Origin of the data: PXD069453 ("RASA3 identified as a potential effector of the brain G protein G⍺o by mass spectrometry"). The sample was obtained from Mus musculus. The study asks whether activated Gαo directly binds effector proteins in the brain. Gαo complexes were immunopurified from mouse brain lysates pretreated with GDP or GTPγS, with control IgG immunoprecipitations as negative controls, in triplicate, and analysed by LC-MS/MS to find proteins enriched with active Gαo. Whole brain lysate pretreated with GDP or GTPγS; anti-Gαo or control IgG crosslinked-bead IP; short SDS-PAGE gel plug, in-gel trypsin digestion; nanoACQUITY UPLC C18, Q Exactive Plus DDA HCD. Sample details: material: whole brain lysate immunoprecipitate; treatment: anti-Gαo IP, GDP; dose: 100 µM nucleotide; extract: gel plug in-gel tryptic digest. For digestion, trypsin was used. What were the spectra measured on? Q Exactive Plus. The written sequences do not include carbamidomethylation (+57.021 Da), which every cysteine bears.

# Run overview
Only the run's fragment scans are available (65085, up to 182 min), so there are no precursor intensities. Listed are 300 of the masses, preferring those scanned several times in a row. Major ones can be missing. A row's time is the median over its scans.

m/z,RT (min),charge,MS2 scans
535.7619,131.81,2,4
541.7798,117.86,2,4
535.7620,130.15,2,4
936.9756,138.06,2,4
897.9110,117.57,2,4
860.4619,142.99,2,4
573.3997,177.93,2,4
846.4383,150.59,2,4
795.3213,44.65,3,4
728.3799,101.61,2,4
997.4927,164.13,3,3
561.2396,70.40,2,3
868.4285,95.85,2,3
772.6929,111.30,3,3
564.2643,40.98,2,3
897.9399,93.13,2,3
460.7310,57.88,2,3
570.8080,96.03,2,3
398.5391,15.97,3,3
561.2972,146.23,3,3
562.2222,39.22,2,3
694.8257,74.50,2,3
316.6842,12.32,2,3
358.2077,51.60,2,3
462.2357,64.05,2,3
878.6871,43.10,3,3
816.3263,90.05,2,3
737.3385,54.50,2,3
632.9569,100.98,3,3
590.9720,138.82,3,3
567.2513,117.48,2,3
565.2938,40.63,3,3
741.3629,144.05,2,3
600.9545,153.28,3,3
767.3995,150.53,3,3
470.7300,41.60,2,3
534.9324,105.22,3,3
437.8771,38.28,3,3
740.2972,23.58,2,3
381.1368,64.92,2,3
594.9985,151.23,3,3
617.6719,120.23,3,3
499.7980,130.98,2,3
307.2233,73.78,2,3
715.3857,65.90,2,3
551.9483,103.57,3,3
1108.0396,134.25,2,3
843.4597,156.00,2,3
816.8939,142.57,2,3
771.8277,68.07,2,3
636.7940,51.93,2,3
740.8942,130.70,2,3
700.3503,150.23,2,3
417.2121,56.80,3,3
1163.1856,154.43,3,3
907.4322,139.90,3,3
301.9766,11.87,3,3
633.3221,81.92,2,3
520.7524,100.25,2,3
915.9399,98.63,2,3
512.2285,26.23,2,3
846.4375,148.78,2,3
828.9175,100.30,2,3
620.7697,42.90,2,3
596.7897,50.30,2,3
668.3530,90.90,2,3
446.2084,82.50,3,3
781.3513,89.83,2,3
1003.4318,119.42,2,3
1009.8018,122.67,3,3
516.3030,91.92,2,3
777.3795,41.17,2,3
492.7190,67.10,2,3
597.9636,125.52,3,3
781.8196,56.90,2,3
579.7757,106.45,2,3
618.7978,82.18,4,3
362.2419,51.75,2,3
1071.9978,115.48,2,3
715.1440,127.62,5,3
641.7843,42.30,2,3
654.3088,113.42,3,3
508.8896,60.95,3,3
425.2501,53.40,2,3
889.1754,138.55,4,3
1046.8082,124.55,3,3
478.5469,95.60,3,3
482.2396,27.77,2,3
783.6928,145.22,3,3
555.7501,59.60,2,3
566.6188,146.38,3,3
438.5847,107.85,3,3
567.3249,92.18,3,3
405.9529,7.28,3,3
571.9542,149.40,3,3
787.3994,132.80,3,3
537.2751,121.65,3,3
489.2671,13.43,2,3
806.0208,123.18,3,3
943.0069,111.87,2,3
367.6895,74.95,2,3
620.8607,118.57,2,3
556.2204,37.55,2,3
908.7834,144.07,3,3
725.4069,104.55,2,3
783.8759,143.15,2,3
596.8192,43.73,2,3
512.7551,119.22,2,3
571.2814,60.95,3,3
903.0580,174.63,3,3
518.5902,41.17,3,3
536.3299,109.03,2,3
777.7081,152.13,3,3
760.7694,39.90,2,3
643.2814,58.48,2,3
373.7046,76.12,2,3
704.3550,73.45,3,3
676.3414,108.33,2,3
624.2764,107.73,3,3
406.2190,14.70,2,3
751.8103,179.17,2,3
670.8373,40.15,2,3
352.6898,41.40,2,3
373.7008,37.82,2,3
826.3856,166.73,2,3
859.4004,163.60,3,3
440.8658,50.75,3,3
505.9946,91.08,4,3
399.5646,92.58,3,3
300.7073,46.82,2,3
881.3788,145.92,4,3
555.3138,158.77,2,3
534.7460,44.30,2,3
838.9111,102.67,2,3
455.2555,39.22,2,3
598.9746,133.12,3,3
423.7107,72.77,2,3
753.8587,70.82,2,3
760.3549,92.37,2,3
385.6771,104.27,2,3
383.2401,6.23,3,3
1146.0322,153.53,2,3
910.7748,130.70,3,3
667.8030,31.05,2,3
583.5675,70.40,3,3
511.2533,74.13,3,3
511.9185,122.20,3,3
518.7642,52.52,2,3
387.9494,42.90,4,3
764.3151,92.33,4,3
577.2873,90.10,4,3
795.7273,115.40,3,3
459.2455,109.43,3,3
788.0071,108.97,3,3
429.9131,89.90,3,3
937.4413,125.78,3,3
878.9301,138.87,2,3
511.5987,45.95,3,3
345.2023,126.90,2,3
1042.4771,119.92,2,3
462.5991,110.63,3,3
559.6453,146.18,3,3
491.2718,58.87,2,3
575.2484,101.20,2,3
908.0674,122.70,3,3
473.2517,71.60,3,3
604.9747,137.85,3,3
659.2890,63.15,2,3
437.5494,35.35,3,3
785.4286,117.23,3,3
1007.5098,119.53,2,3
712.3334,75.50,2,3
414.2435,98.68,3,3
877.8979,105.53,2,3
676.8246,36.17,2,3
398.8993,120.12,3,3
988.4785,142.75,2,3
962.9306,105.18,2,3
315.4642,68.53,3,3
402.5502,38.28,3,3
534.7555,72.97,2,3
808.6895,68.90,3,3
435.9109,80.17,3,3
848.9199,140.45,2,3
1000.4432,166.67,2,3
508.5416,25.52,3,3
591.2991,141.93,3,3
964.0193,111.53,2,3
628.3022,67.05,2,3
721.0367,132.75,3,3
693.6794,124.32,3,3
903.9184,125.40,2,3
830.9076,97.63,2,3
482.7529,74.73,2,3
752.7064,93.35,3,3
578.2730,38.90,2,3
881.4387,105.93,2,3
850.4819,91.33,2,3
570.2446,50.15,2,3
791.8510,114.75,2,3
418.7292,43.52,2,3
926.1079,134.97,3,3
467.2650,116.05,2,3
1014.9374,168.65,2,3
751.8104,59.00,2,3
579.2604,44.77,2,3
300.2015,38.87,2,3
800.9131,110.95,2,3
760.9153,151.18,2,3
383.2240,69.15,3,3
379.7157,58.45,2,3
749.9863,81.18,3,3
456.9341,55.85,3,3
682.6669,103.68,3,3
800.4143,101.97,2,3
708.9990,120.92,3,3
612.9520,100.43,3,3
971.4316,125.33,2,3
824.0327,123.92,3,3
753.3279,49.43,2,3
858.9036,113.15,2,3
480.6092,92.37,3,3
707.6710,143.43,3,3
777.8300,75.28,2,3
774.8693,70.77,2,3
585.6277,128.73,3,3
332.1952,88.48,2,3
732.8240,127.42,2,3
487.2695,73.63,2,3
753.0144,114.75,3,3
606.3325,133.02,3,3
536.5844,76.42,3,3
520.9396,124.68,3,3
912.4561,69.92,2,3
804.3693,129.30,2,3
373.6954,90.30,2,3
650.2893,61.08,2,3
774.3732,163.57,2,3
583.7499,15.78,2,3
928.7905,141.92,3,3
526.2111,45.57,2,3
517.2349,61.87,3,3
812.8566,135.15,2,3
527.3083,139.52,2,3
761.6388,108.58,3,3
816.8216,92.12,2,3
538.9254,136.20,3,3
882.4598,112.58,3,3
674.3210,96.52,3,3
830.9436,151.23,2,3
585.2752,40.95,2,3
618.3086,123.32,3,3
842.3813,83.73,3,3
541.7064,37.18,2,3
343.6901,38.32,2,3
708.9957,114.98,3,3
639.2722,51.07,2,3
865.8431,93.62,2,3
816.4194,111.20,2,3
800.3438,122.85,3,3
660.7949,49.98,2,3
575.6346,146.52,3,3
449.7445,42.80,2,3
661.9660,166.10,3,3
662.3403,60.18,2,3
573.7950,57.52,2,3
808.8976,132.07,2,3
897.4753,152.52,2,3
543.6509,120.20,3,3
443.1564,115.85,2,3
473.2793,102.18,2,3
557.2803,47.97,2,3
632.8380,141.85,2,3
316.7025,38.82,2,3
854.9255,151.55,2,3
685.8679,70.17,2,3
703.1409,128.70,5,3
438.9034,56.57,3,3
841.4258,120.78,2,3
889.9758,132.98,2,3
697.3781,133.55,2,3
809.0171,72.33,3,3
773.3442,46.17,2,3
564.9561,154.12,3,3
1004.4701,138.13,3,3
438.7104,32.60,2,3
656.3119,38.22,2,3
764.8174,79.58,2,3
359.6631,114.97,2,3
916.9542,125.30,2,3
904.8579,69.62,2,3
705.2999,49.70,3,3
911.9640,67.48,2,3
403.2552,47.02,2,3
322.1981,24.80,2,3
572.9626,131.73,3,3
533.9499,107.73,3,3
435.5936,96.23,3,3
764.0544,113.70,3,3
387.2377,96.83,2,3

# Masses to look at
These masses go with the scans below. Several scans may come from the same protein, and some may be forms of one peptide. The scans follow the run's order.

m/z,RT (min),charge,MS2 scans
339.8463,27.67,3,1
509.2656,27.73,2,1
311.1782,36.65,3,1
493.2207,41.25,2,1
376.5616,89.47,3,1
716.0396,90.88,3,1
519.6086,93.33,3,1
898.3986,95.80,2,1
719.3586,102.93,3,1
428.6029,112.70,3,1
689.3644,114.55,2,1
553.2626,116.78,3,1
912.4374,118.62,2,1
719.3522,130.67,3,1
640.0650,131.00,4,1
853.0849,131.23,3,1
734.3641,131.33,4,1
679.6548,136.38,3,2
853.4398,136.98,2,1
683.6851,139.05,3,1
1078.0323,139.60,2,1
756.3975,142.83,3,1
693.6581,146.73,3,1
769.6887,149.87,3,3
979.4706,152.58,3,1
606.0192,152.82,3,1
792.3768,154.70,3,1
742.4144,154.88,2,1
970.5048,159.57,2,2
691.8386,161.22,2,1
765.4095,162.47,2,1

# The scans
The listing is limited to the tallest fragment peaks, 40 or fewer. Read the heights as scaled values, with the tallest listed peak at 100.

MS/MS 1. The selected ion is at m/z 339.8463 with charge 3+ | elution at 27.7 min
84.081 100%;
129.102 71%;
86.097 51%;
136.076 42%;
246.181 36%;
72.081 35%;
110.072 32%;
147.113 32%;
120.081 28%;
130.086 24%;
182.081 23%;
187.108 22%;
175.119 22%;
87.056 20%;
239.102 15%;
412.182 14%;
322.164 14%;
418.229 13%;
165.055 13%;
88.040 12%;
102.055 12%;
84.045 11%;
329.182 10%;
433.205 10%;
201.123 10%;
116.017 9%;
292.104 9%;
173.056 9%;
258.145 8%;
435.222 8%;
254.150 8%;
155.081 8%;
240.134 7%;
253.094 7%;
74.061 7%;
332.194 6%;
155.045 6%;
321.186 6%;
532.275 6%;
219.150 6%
Possible identities:
  NDLEKGDVK [0.90]
From: Coatomer subunit beta (Copb1, Q9JIF7)
Peak assignments: imm. V 72.081, y1++ 74.061, imm. E-H2O 84.045, imm. K-NH3 84.081, imm. L/I 86.097, a1 87.056, imm. D 88.040, imm. E 102.055, y1-H2O 129.102, y1-NH3 130.086, y1 147.113, y2 246.181, y6-H2O++ 329.182, y4 418.229

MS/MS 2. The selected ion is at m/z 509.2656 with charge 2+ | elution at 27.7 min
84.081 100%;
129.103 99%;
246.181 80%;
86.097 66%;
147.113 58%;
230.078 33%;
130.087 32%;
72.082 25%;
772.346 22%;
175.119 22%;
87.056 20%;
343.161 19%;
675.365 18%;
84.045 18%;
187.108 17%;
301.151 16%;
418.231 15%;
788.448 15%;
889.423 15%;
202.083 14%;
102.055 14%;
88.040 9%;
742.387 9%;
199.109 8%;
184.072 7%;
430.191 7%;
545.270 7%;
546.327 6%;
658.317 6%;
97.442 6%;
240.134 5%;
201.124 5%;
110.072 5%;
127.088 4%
The same neutral mass as scan 1, at another charge and at about the same time. Shared peaks include that scan's y1, y2 and y4.
Possible identities:
  NDLEKGDVK [0.99]
From: Coatomer subunit beta (Copb1, Q9JIF7)
Peak assignments: imm. V 72.082, imm. E-H2O 84.045, imm. K-NH3 84.081, imm. L/I 86.097, a1 87.056, imm. D 88.040, imm. E 102.055, y1-H2O 129.103, y1-NH3 130.087, y1 147.113, a2 202.083, b2 230.078, y2 246.181, KGD internal 301.151, b3 343.161, y4 418.231, EKGD internal 430.191, y5 546.327, y6 675.365, b7 772.346, y7 788.448

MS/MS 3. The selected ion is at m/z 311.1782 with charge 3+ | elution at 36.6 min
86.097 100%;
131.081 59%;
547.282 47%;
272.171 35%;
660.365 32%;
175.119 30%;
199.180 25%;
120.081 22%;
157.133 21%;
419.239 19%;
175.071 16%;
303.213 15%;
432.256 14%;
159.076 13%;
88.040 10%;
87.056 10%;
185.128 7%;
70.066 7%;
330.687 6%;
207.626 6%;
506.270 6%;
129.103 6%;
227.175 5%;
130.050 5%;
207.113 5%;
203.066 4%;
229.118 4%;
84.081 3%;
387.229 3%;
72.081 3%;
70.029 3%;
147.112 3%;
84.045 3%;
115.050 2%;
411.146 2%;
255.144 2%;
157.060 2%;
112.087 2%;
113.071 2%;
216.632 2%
Possible identities:
  SALLDEKR [0.99]
From: Myosin-10 (Myh10, Q61879)
Peak assignments: imm. E-H2O 84.045, imm. K-NH3 84.081, imm. L/I 86.097, imm. D 88.040, imm. R-NH3 112.087, a2 131.081, AL-CO internal 157.133, b2 159.076, y1 175.119, AL internal 185.128, LL-CO internal 199.180, y3-H2O++ 207.626, y3++ 216.632, LL internal 227.175, LD internal 229.118, y2 303.213, y5++ 330.687, y6++ 387.229, y3 432.256, y4 547.282, y5 660.365

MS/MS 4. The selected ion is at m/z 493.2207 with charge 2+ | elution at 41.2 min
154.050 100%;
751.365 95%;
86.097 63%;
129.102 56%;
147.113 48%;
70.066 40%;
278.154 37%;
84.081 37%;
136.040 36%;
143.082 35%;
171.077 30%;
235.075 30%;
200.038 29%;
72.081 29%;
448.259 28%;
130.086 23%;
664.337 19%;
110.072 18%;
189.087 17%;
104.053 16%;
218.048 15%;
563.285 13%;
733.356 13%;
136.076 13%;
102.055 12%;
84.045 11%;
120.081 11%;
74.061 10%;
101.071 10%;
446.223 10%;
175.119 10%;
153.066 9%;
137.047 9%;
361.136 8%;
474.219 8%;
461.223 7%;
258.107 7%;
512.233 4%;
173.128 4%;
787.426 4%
Possible identities:
  SM[+15.9949]STDGLMK [0.99]
From: Citrate synthase, mitochondrial (Cs, Q9CZU6)
Peak assignments: imm. T 74.061, imm. K-NH3 84.081, imm. L/I 86.097, imm. M 104.053, y1-H2O 129.102, y1-NH3 130.086, y1 147.113, b2-CH4SO 171.077, b2 235.075, b3-CH4SO 258.107, y2 278.154, STDG internal 361.136, y4 448.259, precursor-CH4SO++ 461.223, y5 563.285, y6 664.337, y7-H2O 733.356, y7 751.365

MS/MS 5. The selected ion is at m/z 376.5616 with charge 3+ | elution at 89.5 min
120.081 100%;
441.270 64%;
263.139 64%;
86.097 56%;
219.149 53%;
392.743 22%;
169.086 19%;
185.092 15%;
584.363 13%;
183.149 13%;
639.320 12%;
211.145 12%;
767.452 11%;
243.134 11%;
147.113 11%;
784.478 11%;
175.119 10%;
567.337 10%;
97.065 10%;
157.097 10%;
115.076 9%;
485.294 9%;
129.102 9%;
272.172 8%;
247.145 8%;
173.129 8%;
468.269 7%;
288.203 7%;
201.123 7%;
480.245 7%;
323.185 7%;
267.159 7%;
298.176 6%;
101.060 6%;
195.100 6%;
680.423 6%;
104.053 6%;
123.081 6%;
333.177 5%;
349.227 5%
Possible identities:
  KASGTVRRPR [0.90]
From: Ribosomal protein L18A (Rpl18a, A0A1D5RLA0)
Peak assignments: y1 175.119, y2 272.172, y6++ 392.743, b9-H2O++ 468.269, y4-NH3 567.337, y4 584.363, y6-NH3 767.452, y6 784.478

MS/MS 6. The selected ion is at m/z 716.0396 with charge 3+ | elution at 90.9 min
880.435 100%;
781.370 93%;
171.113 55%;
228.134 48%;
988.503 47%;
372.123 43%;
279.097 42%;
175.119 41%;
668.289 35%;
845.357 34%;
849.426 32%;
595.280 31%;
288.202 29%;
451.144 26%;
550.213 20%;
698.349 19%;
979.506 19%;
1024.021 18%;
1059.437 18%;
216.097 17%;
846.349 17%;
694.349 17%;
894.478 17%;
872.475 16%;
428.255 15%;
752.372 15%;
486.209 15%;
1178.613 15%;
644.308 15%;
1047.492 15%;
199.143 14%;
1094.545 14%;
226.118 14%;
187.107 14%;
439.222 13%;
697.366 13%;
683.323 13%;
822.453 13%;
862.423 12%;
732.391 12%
Possible identities:
  VAGMLQRPDQLDKVEQYR [0.99]
From: Exocyst complex component 3 (Exoc3, Q6KAR6)
Peak assignments: b2 171.113, y1 175.119, b3 228.134, y4 595.280, y5 694.349, y6 822.453, y14++ 894.478, y16-H2O++ 979.506, y16++ 988.503, y17++ 1024.021, y9 1178.613

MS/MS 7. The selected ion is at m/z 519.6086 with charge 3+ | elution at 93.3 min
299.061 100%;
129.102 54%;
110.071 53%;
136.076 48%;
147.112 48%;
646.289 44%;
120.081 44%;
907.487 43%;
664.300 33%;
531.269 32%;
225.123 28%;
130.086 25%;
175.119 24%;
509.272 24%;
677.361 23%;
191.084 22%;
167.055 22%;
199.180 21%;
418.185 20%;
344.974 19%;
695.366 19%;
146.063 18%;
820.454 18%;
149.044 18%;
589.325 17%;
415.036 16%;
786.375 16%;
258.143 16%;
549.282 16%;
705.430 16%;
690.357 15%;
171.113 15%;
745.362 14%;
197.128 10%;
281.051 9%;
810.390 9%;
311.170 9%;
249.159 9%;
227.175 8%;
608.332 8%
Possible identities:
  VPTPNVSVVDLTCR [0.99]
From: Glyceraldehyde-3-phosphate dehydrogenase (Gapdh, P16858) (or a close relative)
Peak assignments: y1 175.119, b2 197.128, PNV internal 311.170, y3-H2O 418.185, b5 509.272, y4-H2O 531.269, y4 549.282, b6 608.332, y5-H2O 646.289, y5 664.300, b7-H2O 677.361, b7 695.366, y6-H2O 745.362

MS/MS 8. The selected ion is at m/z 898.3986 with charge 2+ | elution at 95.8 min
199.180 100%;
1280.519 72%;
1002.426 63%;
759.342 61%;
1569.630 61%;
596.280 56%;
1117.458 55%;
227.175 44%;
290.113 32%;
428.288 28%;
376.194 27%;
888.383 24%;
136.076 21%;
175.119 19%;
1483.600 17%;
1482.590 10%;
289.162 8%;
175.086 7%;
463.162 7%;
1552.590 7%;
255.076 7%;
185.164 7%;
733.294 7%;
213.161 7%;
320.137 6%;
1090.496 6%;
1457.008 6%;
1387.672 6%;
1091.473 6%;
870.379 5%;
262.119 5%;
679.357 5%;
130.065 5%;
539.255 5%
Possible identities:
  LISW[+15.9949]YDNEYGYSNR [0.90]
From: Glyceraldehyde-3-phosphate dehydrogenase (Gapdh, P16858)
Peak assignments: imm. Y 136.076, y1 175.119, a2 199.180, b2 227.175, SW[+15.9949]-CO internal 262.119, y2 289.162, SW[+15.9949] internal 290.113, y3 376.194, y4 539.255, y5 596.280, y6 759.342, y7-H2O 870.379, y7 888.383, y8 1002.426, y9 1117.458, y10 1280.519, y11 1482.590, y11 isotope 1483.600, y12-NH3 1552.590, y12 1569.630

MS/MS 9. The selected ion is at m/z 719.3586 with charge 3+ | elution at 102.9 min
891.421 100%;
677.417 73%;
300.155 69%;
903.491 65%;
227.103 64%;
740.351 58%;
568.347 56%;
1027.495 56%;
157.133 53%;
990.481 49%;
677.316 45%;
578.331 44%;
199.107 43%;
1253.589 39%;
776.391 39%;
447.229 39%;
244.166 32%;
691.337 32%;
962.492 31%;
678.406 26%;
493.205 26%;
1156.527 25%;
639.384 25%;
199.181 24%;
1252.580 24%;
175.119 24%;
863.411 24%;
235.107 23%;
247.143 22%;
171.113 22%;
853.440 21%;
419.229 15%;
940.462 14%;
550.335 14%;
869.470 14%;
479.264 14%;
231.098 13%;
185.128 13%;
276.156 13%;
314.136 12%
Possible identities:
  IIDHVVPEPESSLTEAYEK [0.90]
From: Dihydropyrimidinase-related protein 3 (Dpysl3, Q62188)
Peak assignments: a2 199.181, y2 276.156, PES internal 314.136, b4 479.264, a5 550.335, b5 578.331, y6 740.351, y7 853.440, b8 903.491, y8 940.462, y9 1027.495, y10 1156.527, y11 1253.589

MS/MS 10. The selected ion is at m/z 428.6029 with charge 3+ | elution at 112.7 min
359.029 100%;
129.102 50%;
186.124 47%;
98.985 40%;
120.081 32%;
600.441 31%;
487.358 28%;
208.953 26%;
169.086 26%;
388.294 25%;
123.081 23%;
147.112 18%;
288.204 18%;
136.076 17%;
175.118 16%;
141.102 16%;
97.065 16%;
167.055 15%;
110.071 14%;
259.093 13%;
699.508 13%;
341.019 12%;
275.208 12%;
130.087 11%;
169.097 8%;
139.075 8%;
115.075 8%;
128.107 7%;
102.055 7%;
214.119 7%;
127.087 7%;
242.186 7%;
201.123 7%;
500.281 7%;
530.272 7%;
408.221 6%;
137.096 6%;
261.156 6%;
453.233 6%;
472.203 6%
Possible identities:
  NVEELVIVLKK [0.99]
From: Coatomer subunit beta (Copb1, Q9JIF7)
Peak assignments: imm. E 102.055, y1-H2O 129.102, y1-NH3 130.087, y1 147.112, a2 186.124, b2 214.119, y2 275.208, y3 388.294, b4 472.203, y4 487.358, y5 600.441, y6 699.508

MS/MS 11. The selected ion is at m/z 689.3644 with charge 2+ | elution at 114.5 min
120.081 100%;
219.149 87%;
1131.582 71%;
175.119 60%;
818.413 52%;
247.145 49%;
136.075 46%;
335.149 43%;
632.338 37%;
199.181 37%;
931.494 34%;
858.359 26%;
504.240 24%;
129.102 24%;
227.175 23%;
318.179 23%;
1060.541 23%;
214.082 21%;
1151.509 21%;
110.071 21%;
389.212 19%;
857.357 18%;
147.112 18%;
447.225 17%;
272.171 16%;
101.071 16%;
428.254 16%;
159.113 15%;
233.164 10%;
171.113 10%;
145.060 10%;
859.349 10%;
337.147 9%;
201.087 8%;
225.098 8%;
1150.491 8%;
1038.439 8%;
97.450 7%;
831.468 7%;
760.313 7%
Possible identities:
  FVAELWKDVDR [0.99]
From: Myosin-10 (Myh10, Q61879)
Peak assignments: imm. F 120.081, VA internal 171.113, y1 175.119, AE internal 201.087, a2 219.149, b2 247.145, b3 318.179, y3 389.212, b4 447.225, y4 504.240, y5 632.338, y6 818.413, y7 931.494, y8 1060.541, y9 1131.582

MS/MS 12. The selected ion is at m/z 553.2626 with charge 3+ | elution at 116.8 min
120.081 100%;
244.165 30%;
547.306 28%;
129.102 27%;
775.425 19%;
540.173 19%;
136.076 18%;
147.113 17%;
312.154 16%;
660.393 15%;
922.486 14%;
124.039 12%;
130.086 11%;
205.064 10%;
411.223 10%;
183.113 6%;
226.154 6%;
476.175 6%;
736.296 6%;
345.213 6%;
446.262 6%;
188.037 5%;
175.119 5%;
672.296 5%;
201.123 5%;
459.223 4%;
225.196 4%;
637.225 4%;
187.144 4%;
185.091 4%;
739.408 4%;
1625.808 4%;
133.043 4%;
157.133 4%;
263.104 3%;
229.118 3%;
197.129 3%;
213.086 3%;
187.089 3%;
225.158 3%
Possible identities:
  GM[+15.9949]YDGPVFDLTTTPK [0.99]
From: Dihydropyrimidinase-related protein 3 (Dpysl3, Q62188)
Peak assignments: imm. F 120.081, y1-H2O 129.102, y1-NH3 130.086, imm. Y 136.076, y1 147.113, PV internal 197.129, DL-CO internal 201.123, b2 205.064, y2-H2O 226.154, DL internal 229.118, y2 244.165, FD internal 263.104, y3 345.213, y4 446.262, PVFD internal 459.223, b5-CH4SO 476.175, b5 540.173, y5 547.306, b6 637.225, y6 660.393, b7-CH4SO 672.296, b7 736.296, y7 775.425, y8 922.486

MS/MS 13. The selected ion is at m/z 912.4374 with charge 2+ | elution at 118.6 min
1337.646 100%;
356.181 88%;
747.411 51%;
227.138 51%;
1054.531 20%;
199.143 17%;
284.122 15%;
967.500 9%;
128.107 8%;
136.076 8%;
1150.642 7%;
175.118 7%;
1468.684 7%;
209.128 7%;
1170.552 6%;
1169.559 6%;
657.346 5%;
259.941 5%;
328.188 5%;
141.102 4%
Possible identities: unidentified

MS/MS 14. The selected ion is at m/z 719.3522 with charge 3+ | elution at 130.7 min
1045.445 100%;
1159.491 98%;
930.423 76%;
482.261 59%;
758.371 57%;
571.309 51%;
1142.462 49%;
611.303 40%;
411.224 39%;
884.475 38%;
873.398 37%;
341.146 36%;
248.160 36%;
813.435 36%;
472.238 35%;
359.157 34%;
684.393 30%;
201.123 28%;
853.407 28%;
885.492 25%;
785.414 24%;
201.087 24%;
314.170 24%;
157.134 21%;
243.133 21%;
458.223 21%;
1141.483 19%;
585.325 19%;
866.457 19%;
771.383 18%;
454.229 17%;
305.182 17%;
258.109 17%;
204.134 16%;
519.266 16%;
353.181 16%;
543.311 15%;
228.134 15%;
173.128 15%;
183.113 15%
Possible identities:
  VTEQLIEAINN[+0.9840]GDFEAYTK [0.99]
From: Calcium/calmodulin-dependent protein kinase type II subunit delta (Camk2d, Q6PHZ2)
Peak assignments: a2 173.128, b2-H2O 183.113, EA internal 201.087, b2 201.123, IN internal 228.134, IE internal 243.133, y2 248.160, EQ internal 258.109, IEA internal 314.170, TEQ-H2O internal 341.146, TEQ internal 359.157, y3 411.224, b4 458.223, TEQL internal 472.238, y4 482.261, a5 543.311, b5 571.309, y5 611.303, b6 684.393, y6 758.371, b7 813.435, b8-H2O 866.457, y7 873.398, b8 884.475, y8 930.423, y9 1045.445, y10-H2O 1141.483, y10-NH3 1142.462, y10 1159.491

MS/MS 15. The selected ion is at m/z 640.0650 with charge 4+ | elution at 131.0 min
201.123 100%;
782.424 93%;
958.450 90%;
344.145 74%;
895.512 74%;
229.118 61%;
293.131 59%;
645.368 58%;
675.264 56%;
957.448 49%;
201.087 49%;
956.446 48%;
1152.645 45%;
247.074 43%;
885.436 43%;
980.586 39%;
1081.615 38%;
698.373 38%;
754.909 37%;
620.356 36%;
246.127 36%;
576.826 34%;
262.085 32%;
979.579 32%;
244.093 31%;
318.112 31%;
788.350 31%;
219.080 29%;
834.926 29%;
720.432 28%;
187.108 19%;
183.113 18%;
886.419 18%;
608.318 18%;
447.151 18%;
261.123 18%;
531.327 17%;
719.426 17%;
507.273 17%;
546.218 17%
Possible identities:
  VEDMAELTCLNEASVLHNLKDR [0.99]
From: Myosin-10 (Myh10, Q61879)
Peak assignments: SV internal 187.108, AE internal 201.087, a2 201.123, DM-CO internal 219.080, b2 229.118, NE internal 244.093, DM internal 247.074, TC internal 262.085, DMA internal 318.112, b3 344.145, EDMA internal 447.151, y4 531.327, b5 546.218, y10++ 576.826, y5 645.368, b6 675.264, y12++ 698.373, y13++ 754.909, y6 782.424, b7 788.350, y14++ 834.926, y7 895.512, y9 1081.615, y10 1152.645

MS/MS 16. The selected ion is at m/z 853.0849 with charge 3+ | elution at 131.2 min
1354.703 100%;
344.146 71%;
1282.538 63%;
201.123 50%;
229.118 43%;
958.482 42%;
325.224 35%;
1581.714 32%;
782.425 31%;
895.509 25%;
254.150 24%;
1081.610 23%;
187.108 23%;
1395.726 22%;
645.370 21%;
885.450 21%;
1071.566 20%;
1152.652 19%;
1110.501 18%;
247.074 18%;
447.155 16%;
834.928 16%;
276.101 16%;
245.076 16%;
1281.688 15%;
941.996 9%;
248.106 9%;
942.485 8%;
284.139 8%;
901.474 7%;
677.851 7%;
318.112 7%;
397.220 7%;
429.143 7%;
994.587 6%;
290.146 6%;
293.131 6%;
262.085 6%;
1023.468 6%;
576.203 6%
The same neutral mass as scan 15, in a different charge state and at about the same time. The peaks in common include scan 15's b2, b3, y5, y6, y7, y9, y10 and y14++.
Possible identities:
  VEDMAELTCLNEASVLHNLKDR [0.99]
From: Myosin-10 (Myh10, Q61879)
Peak assignments: SV internal 187.108, a2 201.123, b2 229.118, ED internal 245.076, DM internal 247.074, TC internal 262.085, y2 290.146, DMA internal 318.112, b3 344.146, EDMA internal 447.155, y5 645.370, y6 782.425, y14++ 834.928, y15++ 885.450, y7 895.509, y16++ 941.996, y8 994.587, y9 1081.610, y10 1152.652, y11 1281.688, y12 1395.726

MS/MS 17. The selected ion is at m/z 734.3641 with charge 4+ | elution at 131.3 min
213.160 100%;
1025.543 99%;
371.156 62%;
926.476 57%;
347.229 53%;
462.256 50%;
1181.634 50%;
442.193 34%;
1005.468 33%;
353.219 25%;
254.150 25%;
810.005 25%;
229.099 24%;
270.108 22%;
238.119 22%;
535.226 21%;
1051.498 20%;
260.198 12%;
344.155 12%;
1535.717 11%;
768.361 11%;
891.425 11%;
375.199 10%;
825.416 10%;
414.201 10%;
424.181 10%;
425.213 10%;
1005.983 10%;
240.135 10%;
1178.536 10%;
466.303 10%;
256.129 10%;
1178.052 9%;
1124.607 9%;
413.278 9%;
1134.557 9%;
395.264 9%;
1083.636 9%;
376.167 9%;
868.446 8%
Possible identities:
  VIISAPSADAPMFVMGVNHEKYDN[+0.9840]SLK [0.90]
From: Glyceraldehyde-3-phosphate dehydrogenase (Gapdh, P16858)
Peak assignments: b2 213.160, SAP-H2O internal 238.119, SAP internal 256.129, y2 260.198, y3 347.229, PSAD internal 371.156, PMF internal 376.167, b4-H2O 395.264, b4 413.278, PSADA internal 442.193, y4 462.256, b5-H2O 466.303, y13++ 768.361, y7 868.446, y15++ 891.425, y17++ 1005.468, y9 1134.557, y13 1535.717

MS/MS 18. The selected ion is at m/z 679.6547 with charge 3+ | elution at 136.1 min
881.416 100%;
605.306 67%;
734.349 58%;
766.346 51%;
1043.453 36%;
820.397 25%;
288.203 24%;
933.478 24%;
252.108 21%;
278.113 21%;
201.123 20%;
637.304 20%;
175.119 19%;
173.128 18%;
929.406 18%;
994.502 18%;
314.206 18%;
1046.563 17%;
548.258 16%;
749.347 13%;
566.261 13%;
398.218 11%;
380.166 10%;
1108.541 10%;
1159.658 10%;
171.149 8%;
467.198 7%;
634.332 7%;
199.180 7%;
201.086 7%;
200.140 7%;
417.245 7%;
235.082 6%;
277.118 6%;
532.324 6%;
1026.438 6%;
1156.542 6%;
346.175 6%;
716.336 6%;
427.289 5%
Possible identities:
  NHQSVAEYNIFEGMELR [0.99]
From: Dihydropyrimidinase-related protein 3 (Dpysl3, Q62188)
Peak assignments: y1 175.119, AE internal 201.086, b2-NH3 235.082, b2 252.108, FE internal 277.118, YN internal 278.113, y2 288.203, b3 380.166, y3 417.245, b4 467.198, b5-H2O 548.258, b5 566.261, y5 605.306, b6 637.304, y6-H2O 716.336, y6 734.349, b7 766.346, y14-H2O++ 820.397, y7 881.416, b8 929.406, y8 994.502, b9 1043.453, y9 1108.541, b10 1156.542

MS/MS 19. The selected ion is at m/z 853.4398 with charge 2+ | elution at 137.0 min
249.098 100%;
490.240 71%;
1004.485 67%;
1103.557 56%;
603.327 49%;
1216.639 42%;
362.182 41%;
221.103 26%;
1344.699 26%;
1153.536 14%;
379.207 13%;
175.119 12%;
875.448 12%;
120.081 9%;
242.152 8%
Possible identities:
  [-17.0265]-QHLQLVEDETELLR [0.99]
From: Microtubule cross-linking factor 3 (Mtcl3, Q6NZL0)
Peak assignments: y1 175.119, a2 221.103, LQ internal 242.152, b2 249.098, b3 362.182, HLQ internal 379.207, b4 490.240, b5 603.327, y7 875.448, y8 1004.485, y9 1103.557, y10 1216.639, y11 1344.699

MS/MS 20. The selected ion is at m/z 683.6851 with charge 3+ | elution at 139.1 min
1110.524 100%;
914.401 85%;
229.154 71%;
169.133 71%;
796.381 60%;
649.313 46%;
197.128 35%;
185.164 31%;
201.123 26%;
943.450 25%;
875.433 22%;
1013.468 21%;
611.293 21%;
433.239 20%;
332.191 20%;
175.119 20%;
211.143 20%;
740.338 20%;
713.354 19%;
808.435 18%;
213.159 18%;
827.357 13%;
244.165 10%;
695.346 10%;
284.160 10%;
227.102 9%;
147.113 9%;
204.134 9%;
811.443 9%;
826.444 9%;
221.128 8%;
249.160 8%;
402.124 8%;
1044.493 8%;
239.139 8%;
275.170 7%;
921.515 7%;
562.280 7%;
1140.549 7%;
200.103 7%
Possible identities:
  AGAAGSLGAGLIPVSSELCYR [0.99]
From: Phosphatidylinositol 3,4,5-trisphosphate-dependent Rac exchanger 1 protein (Prex1, Q69ZK0)
Peak assignments: y1 175.119, b3 200.103, PVS internal 284.160, y4 611.293, b10-H2O 695.346, b10 713.354, y5 740.338, b11-H2O 808.435, b11 826.444, y6 827.357, y7 914.401, b12-H2O 921.515, y8 1013.468, y9 1110.524

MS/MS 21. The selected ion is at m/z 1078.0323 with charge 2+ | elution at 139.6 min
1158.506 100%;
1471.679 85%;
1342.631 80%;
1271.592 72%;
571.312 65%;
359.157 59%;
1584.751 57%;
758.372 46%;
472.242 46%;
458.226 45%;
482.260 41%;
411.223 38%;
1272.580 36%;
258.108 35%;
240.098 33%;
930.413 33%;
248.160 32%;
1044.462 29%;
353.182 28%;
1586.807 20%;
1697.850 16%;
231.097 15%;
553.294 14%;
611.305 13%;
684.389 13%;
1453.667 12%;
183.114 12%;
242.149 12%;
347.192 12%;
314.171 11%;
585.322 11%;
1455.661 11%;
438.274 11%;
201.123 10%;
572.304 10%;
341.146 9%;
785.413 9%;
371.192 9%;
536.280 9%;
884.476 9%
Relative to scan 14, this peptide measures about 0.98 Da lighter. Recurring here: that scan's b6, b8, y2, y3, y4, y5, y6 and y8. Moved by the same mass: that scan's y9 to 1044.462, y10 to 1158.506.
Possible identities:
  VTEQLIEAINNGDFEAYTK [0.99]
From: Calcium/calmodulin-dependent protein kinase type II subunit delta (Camk2d, Q6PHZ2)
Peak assignments: b2-H2O 183.114, b2 201.123, TE internal 231.097, EQ-H2O internal 240.098, QL internal 242.149, y2 248.160, EQ internal 258.108, IEA internal 314.171, TEQ-H2O internal 341.146, EQL-H2O internal 353.182, TEQ internal 359.157, EQL internal 371.192, y3 411.223, b4 458.226, TEQL internal 472.242, y4 482.260, b5-H2O 553.294, b5 571.312, y5 611.305, b6 684.389, y6 758.372, b8 884.476, y8 930.413, y9 1044.462, y10 1158.506, y11 1271.592, y12 1342.631, y13-H2O 1453.667, y13 1471.679, y14 1584.751, y15 1697.850

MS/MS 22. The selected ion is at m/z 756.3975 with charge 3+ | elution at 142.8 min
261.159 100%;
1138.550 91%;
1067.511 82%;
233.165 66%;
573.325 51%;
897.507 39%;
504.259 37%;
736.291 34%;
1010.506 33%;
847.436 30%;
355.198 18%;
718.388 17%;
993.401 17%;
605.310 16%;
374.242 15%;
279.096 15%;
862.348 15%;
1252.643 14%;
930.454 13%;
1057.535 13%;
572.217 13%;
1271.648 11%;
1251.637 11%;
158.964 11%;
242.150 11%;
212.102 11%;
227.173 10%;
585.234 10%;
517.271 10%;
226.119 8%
Possible identities: unidentified

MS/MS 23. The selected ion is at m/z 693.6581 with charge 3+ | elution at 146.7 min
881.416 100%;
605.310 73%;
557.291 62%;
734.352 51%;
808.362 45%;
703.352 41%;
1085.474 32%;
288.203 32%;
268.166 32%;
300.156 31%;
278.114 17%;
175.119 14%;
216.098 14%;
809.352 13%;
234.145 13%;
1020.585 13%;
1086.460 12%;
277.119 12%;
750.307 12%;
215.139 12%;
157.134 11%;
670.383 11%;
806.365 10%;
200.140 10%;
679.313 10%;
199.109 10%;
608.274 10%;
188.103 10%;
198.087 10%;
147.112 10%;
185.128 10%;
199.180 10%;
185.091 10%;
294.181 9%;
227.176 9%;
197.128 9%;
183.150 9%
Compared with scan 18, this peptide measures about 42.01 Da heavier. The peaks in common include that scan's y1, y2, y5, y6 and y7. Shifted by that mass: that scan's b5 to 608.274, b6 to 679.313, b7 to 808.362, b9 to 1085.474.
Possible identities:
  [+42.0106]-NHQSVAEYNIFEGMELR [0.70]
From: Dihydropyrimidinase-related protein 3 (Dpysl3, Q62188), if the peptide is right
Peak assignments: y1 175.119, QS-CO internal 188.103, QS-H2O internal 198.087, QS internal 216.098, FE internal 277.119, YN internal 278.114, y2 288.203, VAE internal 300.156, y5 605.310, b5 608.274, b6 679.313, y6 734.352, b7 808.362, y7 881.416, b9 1085.474

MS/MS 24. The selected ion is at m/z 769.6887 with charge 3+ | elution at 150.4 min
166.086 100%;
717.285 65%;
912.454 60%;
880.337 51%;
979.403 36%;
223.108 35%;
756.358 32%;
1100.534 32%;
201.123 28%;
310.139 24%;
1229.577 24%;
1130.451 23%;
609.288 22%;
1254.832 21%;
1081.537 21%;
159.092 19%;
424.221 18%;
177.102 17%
Possible identities:
  W[+15.9949]GEAGAEYVVESTGVFTTMEK [0.35]
From: Glyceraldehyde-3-phosphate dehydrogenase (Gapdh, P16858), if the peptide is right
Peak assignments: imm. W 159.092, y5 609.288, b7 717.285, y6 756.358, b8 880.337, y8 912.454, b9 979.403, y10 1100.534, y11 1229.577

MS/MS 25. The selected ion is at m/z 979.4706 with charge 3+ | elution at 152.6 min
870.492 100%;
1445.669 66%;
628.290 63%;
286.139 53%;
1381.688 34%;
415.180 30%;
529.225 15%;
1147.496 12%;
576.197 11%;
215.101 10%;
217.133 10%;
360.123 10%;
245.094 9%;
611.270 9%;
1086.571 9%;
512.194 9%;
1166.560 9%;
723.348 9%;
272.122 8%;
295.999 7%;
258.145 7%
Possible identities:
  [+42.0106]-TAAENVCYTLINVPM[+15.9949]DSEPPSEISLK [0.90]
From: Coatomer subunit beta (Copb1, Q9JIF7)
Peak assignments: b2 215.101, PM[+15.9949] internal 245.094, a3 258.145, AAE internal 272.122, b3 286.139, PM[+15.9949]D internal 360.123, b4 415.180, b5-NH3 512.194, b5 529.225, PM[+15.9949]DSE internal 576.197, b6-NH3 611.270, b6 628.290, y13++ 723.348, y8 870.492, y10 1086.571, b10-H2O 1147.496, y13-CH4SO 1381.688, y13 1445.669

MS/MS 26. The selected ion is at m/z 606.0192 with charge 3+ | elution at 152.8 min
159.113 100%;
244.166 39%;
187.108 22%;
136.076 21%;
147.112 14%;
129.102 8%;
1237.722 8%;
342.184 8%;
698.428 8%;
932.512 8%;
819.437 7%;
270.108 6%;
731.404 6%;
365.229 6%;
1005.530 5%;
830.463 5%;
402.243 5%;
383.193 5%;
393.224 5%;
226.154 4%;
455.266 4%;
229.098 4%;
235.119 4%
Possible identities:
  SVAAIHPSLEIPMLIPK [0.90]
From: Phosphoribosyl pyrophosphate synthase-associated protein 2 (Prpsap2, Q8R574)
Peak assignments: y1-H2O 129.102, y1 147.112, a2 159.113, b2 187.108, y2-H2O 226.154, HP internal 235.119, y2 244.166, IPM internal 342.184, AAIH internal 393.224, IPML internal 455.266, y6 698.428, b10 1005.530, y11 1237.722

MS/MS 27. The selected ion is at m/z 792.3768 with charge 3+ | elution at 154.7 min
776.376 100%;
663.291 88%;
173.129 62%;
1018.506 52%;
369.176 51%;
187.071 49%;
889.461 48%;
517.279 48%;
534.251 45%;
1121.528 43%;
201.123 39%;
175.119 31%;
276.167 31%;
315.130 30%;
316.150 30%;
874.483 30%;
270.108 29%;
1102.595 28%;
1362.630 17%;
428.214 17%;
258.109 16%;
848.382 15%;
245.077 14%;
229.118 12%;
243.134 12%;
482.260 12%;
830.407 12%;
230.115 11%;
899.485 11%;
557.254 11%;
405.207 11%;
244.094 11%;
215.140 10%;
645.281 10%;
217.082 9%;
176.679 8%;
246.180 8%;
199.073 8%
Possible identities:
  DAAGLESQLQDTQELLQ[+0.9840]EETR [0.99]
From: Myosin-10 (Myh10, Q61879)
Peak assignments: y1 175.119, b2 187.071, ES-H2O internal 199.073, LE-CO internal 215.140, ES internal 217.082, a3 230.115, LE internal 243.134, QD internal 244.094, b3 258.109, y2 276.167, b4 315.130, y3 405.207, b5 428.214, y4 534.251, b6 557.254, y5-H2O 645.281, y5 663.291, y6 776.376, y7 889.461, y8 1018.506, y20-H2O++ 1121.528, y11 1362.630

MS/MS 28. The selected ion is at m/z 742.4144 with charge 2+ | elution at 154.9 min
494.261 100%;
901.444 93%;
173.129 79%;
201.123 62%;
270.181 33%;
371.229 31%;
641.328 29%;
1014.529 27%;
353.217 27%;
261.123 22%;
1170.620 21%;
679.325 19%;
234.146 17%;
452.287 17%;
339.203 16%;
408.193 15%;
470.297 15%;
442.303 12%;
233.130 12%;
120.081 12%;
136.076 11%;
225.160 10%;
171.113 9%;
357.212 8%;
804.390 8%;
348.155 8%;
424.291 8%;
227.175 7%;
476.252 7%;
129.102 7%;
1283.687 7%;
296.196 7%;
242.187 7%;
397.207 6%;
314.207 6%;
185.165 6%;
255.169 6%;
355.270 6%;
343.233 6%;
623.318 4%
Possible identities:
  SIIGVIPYFPYSK [0.99]
From: Phosphoribosyl pyrophosphate synthase-associated protein 2 (Prpsap2, Q8R574)
Peak assignments: imm. F 120.081, y1-H2O 129.102, imm. Y 136.076, IG internal 171.113, a2 173.129, b2 201.123, II internal 227.175, PY-CO internal 233.130, y2 234.146, PY internal 261.123, IGV internal 270.181, b3-H2O 296.196, b3 314.207, a4 343.233, PYS internal 348.155, b4-H2O 353.217, b4 371.229, y3 397.207, PYF internal 408.193, a5 442.303, b5-H2O 452.287, b5 470.297, y4-H2O 476.252, y4 494.261, y5-H2O 623.318, y5 641.328, y6 804.390, y7 901.444, y8 1014.529, y10 1170.620

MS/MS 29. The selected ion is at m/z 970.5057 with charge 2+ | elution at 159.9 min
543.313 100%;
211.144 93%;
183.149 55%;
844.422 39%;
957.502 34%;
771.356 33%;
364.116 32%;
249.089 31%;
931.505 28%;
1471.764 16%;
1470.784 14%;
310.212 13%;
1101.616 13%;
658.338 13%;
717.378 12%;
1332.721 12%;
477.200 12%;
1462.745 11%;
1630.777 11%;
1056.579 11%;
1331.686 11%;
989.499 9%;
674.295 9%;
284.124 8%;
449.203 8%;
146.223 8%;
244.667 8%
Possible identities:
  [+26.0157]-IAVGSDSDLVIWDPDALK [0.40]
From: Dihydropyrimidinase-related protein 3 (Dpysl3, Q62188), if the peptide is right
Peak assignments: a2 183.149, b2 211.144, PDA internal 284.124, b3 310.212, y5 543.313, y6 658.338, b8 771.356, y7 844.422, y8 957.502, y9 1056.579, y15 1630.777

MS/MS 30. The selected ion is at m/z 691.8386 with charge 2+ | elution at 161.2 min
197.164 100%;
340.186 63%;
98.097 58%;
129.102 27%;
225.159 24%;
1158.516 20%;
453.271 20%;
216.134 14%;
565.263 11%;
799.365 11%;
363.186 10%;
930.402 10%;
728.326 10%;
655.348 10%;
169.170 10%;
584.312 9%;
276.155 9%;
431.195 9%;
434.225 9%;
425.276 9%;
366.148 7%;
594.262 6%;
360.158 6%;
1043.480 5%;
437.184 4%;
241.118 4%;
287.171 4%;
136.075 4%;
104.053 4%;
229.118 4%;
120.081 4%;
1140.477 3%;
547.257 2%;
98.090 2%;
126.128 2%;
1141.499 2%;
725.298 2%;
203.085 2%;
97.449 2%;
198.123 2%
Possible identities:
  [+26.0157]-VVDLMAYMASKE [0.90]
From: Glyceraldehyde-3-phosphate dehydrogenase (Gapdh, P16858)
Peak assignments: a1 98.097, imm. M 104.053, imm. Y 136.075, a2 197.164, SK-H2O internal 198.123, MA internal 203.085, SK internal 216.134, b2 225.159, DL internal 229.118, y2 276.155, ASK internal 287.171, b3 340.186, DLM internal 360.158, y3 363.186, MAY internal 366.148, a4 425.276, DLMA internal 431.195, y4 434.225, AYMA internal 437.184, b4 453.271, y5-H2O 547.257, y5 565.263, b5 584.312, b6 655.348, y6 728.326, y7 799.365, y8 930.402, y9 1043.480, y10-NH3 1141.499, y10 1158.516

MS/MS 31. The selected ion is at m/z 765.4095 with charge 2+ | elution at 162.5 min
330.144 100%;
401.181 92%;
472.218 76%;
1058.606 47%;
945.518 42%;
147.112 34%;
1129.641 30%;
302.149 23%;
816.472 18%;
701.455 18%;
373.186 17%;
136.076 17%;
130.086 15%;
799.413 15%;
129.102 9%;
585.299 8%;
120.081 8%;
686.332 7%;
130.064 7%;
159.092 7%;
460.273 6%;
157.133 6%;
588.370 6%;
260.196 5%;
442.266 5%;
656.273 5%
Possible identities:
  [-17.0265]-QFAAALEDLKEAIK [0.90]
From: Protein TANC2 (Tanc2, A2A690)
Peak assignments: imm. F 120.081, y1-H2O 129.102, y1-NH3 130.086, y1 147.112, y2 260.196, a3 302.149, b3 330.144, a4 373.186, b4 401.181, y4-H2O 442.266, y4 460.273, b5 472.218, b6 585.299, y5 588.370, y6 701.455, y7 816.472, y8 945.518, y9 1058.606, y10 1129.641

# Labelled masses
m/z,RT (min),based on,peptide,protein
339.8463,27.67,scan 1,NDLEKGDVK,Copb1
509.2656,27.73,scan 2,NDLEKGDVK,Copb1
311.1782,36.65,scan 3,SALLDEKR,Myh10
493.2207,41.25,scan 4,SM[+15.9949]STDGLMK,Cs
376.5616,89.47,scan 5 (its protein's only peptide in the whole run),KASGTVRRPR,Rpl18a (rests on one peptide)
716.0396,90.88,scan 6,VAGMLQRPDQLDKVEQYR,Exoc3
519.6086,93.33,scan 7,VPTPNVSVVDLTCR,Gapdh (or a close relative)
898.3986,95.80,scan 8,LISW[+15.9949]YDNEYGYSNR,Gapdh
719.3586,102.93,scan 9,IIDHVVPEPESSLTEAYEK,Dpysl3
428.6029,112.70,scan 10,NVEELVIVLKK,Copb1
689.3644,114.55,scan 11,FVAELWKDVDR,Myh10
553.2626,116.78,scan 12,GM[+15.9949]YDGPVFDLTTTPK,Dpysl3
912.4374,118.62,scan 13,unknown,-
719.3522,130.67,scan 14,VTEQLIEAINN[+0.9840]GDFEAYTK,Camk2d
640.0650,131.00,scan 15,VEDMAELTCLNEASVLHNLKDR,Myh10
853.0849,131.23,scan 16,VEDMAELTCLNEASVLHNLKDR,Myh10
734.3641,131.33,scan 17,VIISAPSADAPMFVMGVNHEKYDN[+0.9840]SLK,Gapdh
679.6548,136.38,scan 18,NHQSVAEYNIFEGMELR,Dpysl3
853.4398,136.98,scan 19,[-17.0265]-QHLQLVEDETELLR,Mtcl3
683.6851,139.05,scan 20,AGAAGSLGAGLIPVSSELCYR,Prex1
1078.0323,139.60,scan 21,VTEQLIEAINNGDFEAYTK,Camk2d
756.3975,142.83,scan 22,unknown,-
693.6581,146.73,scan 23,[+42.0106]-NHQSVAEYNIFEGMELR (uncertain),"Dpysl3, if the peptide is right"
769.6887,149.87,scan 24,W[+15.9949]GEAGAEYVVESTGVFTTMEK (only a guess),"Gapdh, if the peptide is right"
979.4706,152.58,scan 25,[+42.0106]-TAAENVCYTLINVPM[+15.9949]DSEPPSEISLK,Copb1
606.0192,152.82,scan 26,SVAAIHPSLEIPMLIPK,Prpsap2
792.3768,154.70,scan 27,DAAGLESQLQDTQELLQ[+0.9840]EETR,Myh10
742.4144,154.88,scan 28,SIIGVIPYFPYSK,Prpsap2
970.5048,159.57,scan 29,[+26.0157]-IAVGSDSDLVIWDPDALK (only a guess),"Dpysl3, if the peptide is right"
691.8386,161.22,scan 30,[+26.0157]-VVDLMAYMASKE,Gapdh
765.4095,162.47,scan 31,[-17.0265]-QFAAALEDLKEAIK,Tanc2

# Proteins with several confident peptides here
- Scans 1, 2, 10 and 25: 3 peptides of Coatomer subunit beta (Copb1, Q9JIF7). These scans cover residues 2-36 and 352-362 of its 953 residues.
- Scans 3, 11, 15, 16 and 27: 4 peptides of Myosin-10 (Myh10, Q61879). These scans cover residues 87-108, 614-624, 1309-1329 and 1725-1732 of its 1976 residues.
- Scans 7, 8, 17 and 30: 4 peptides of Glyceraldehyde-3-phosphate dehydrogenase (Gapdh, P16858). These scans cover residues 117-143, 233-246 and 308-333 of its 333 residues. 1 of the peptides could also come from a close relative. Scan 24 may belong here too.
- Scans 9, 12 and 18: 3 peptides of Dihydropyrimidinase-related protein 3 (Dpysl3, Q62188). These scans cover residues 104-122, 424-440 and 497-511 of its 570 residues. Scans 23 and 29 may belong here too.
- Scans 26 and 28: 2 peptides of Phosphoribosyl pyrophosphate synthase-associated protein 2 (Prpsap2, Q8R574). These scans cover residues 103-115 and 233-249 of its 369 residues.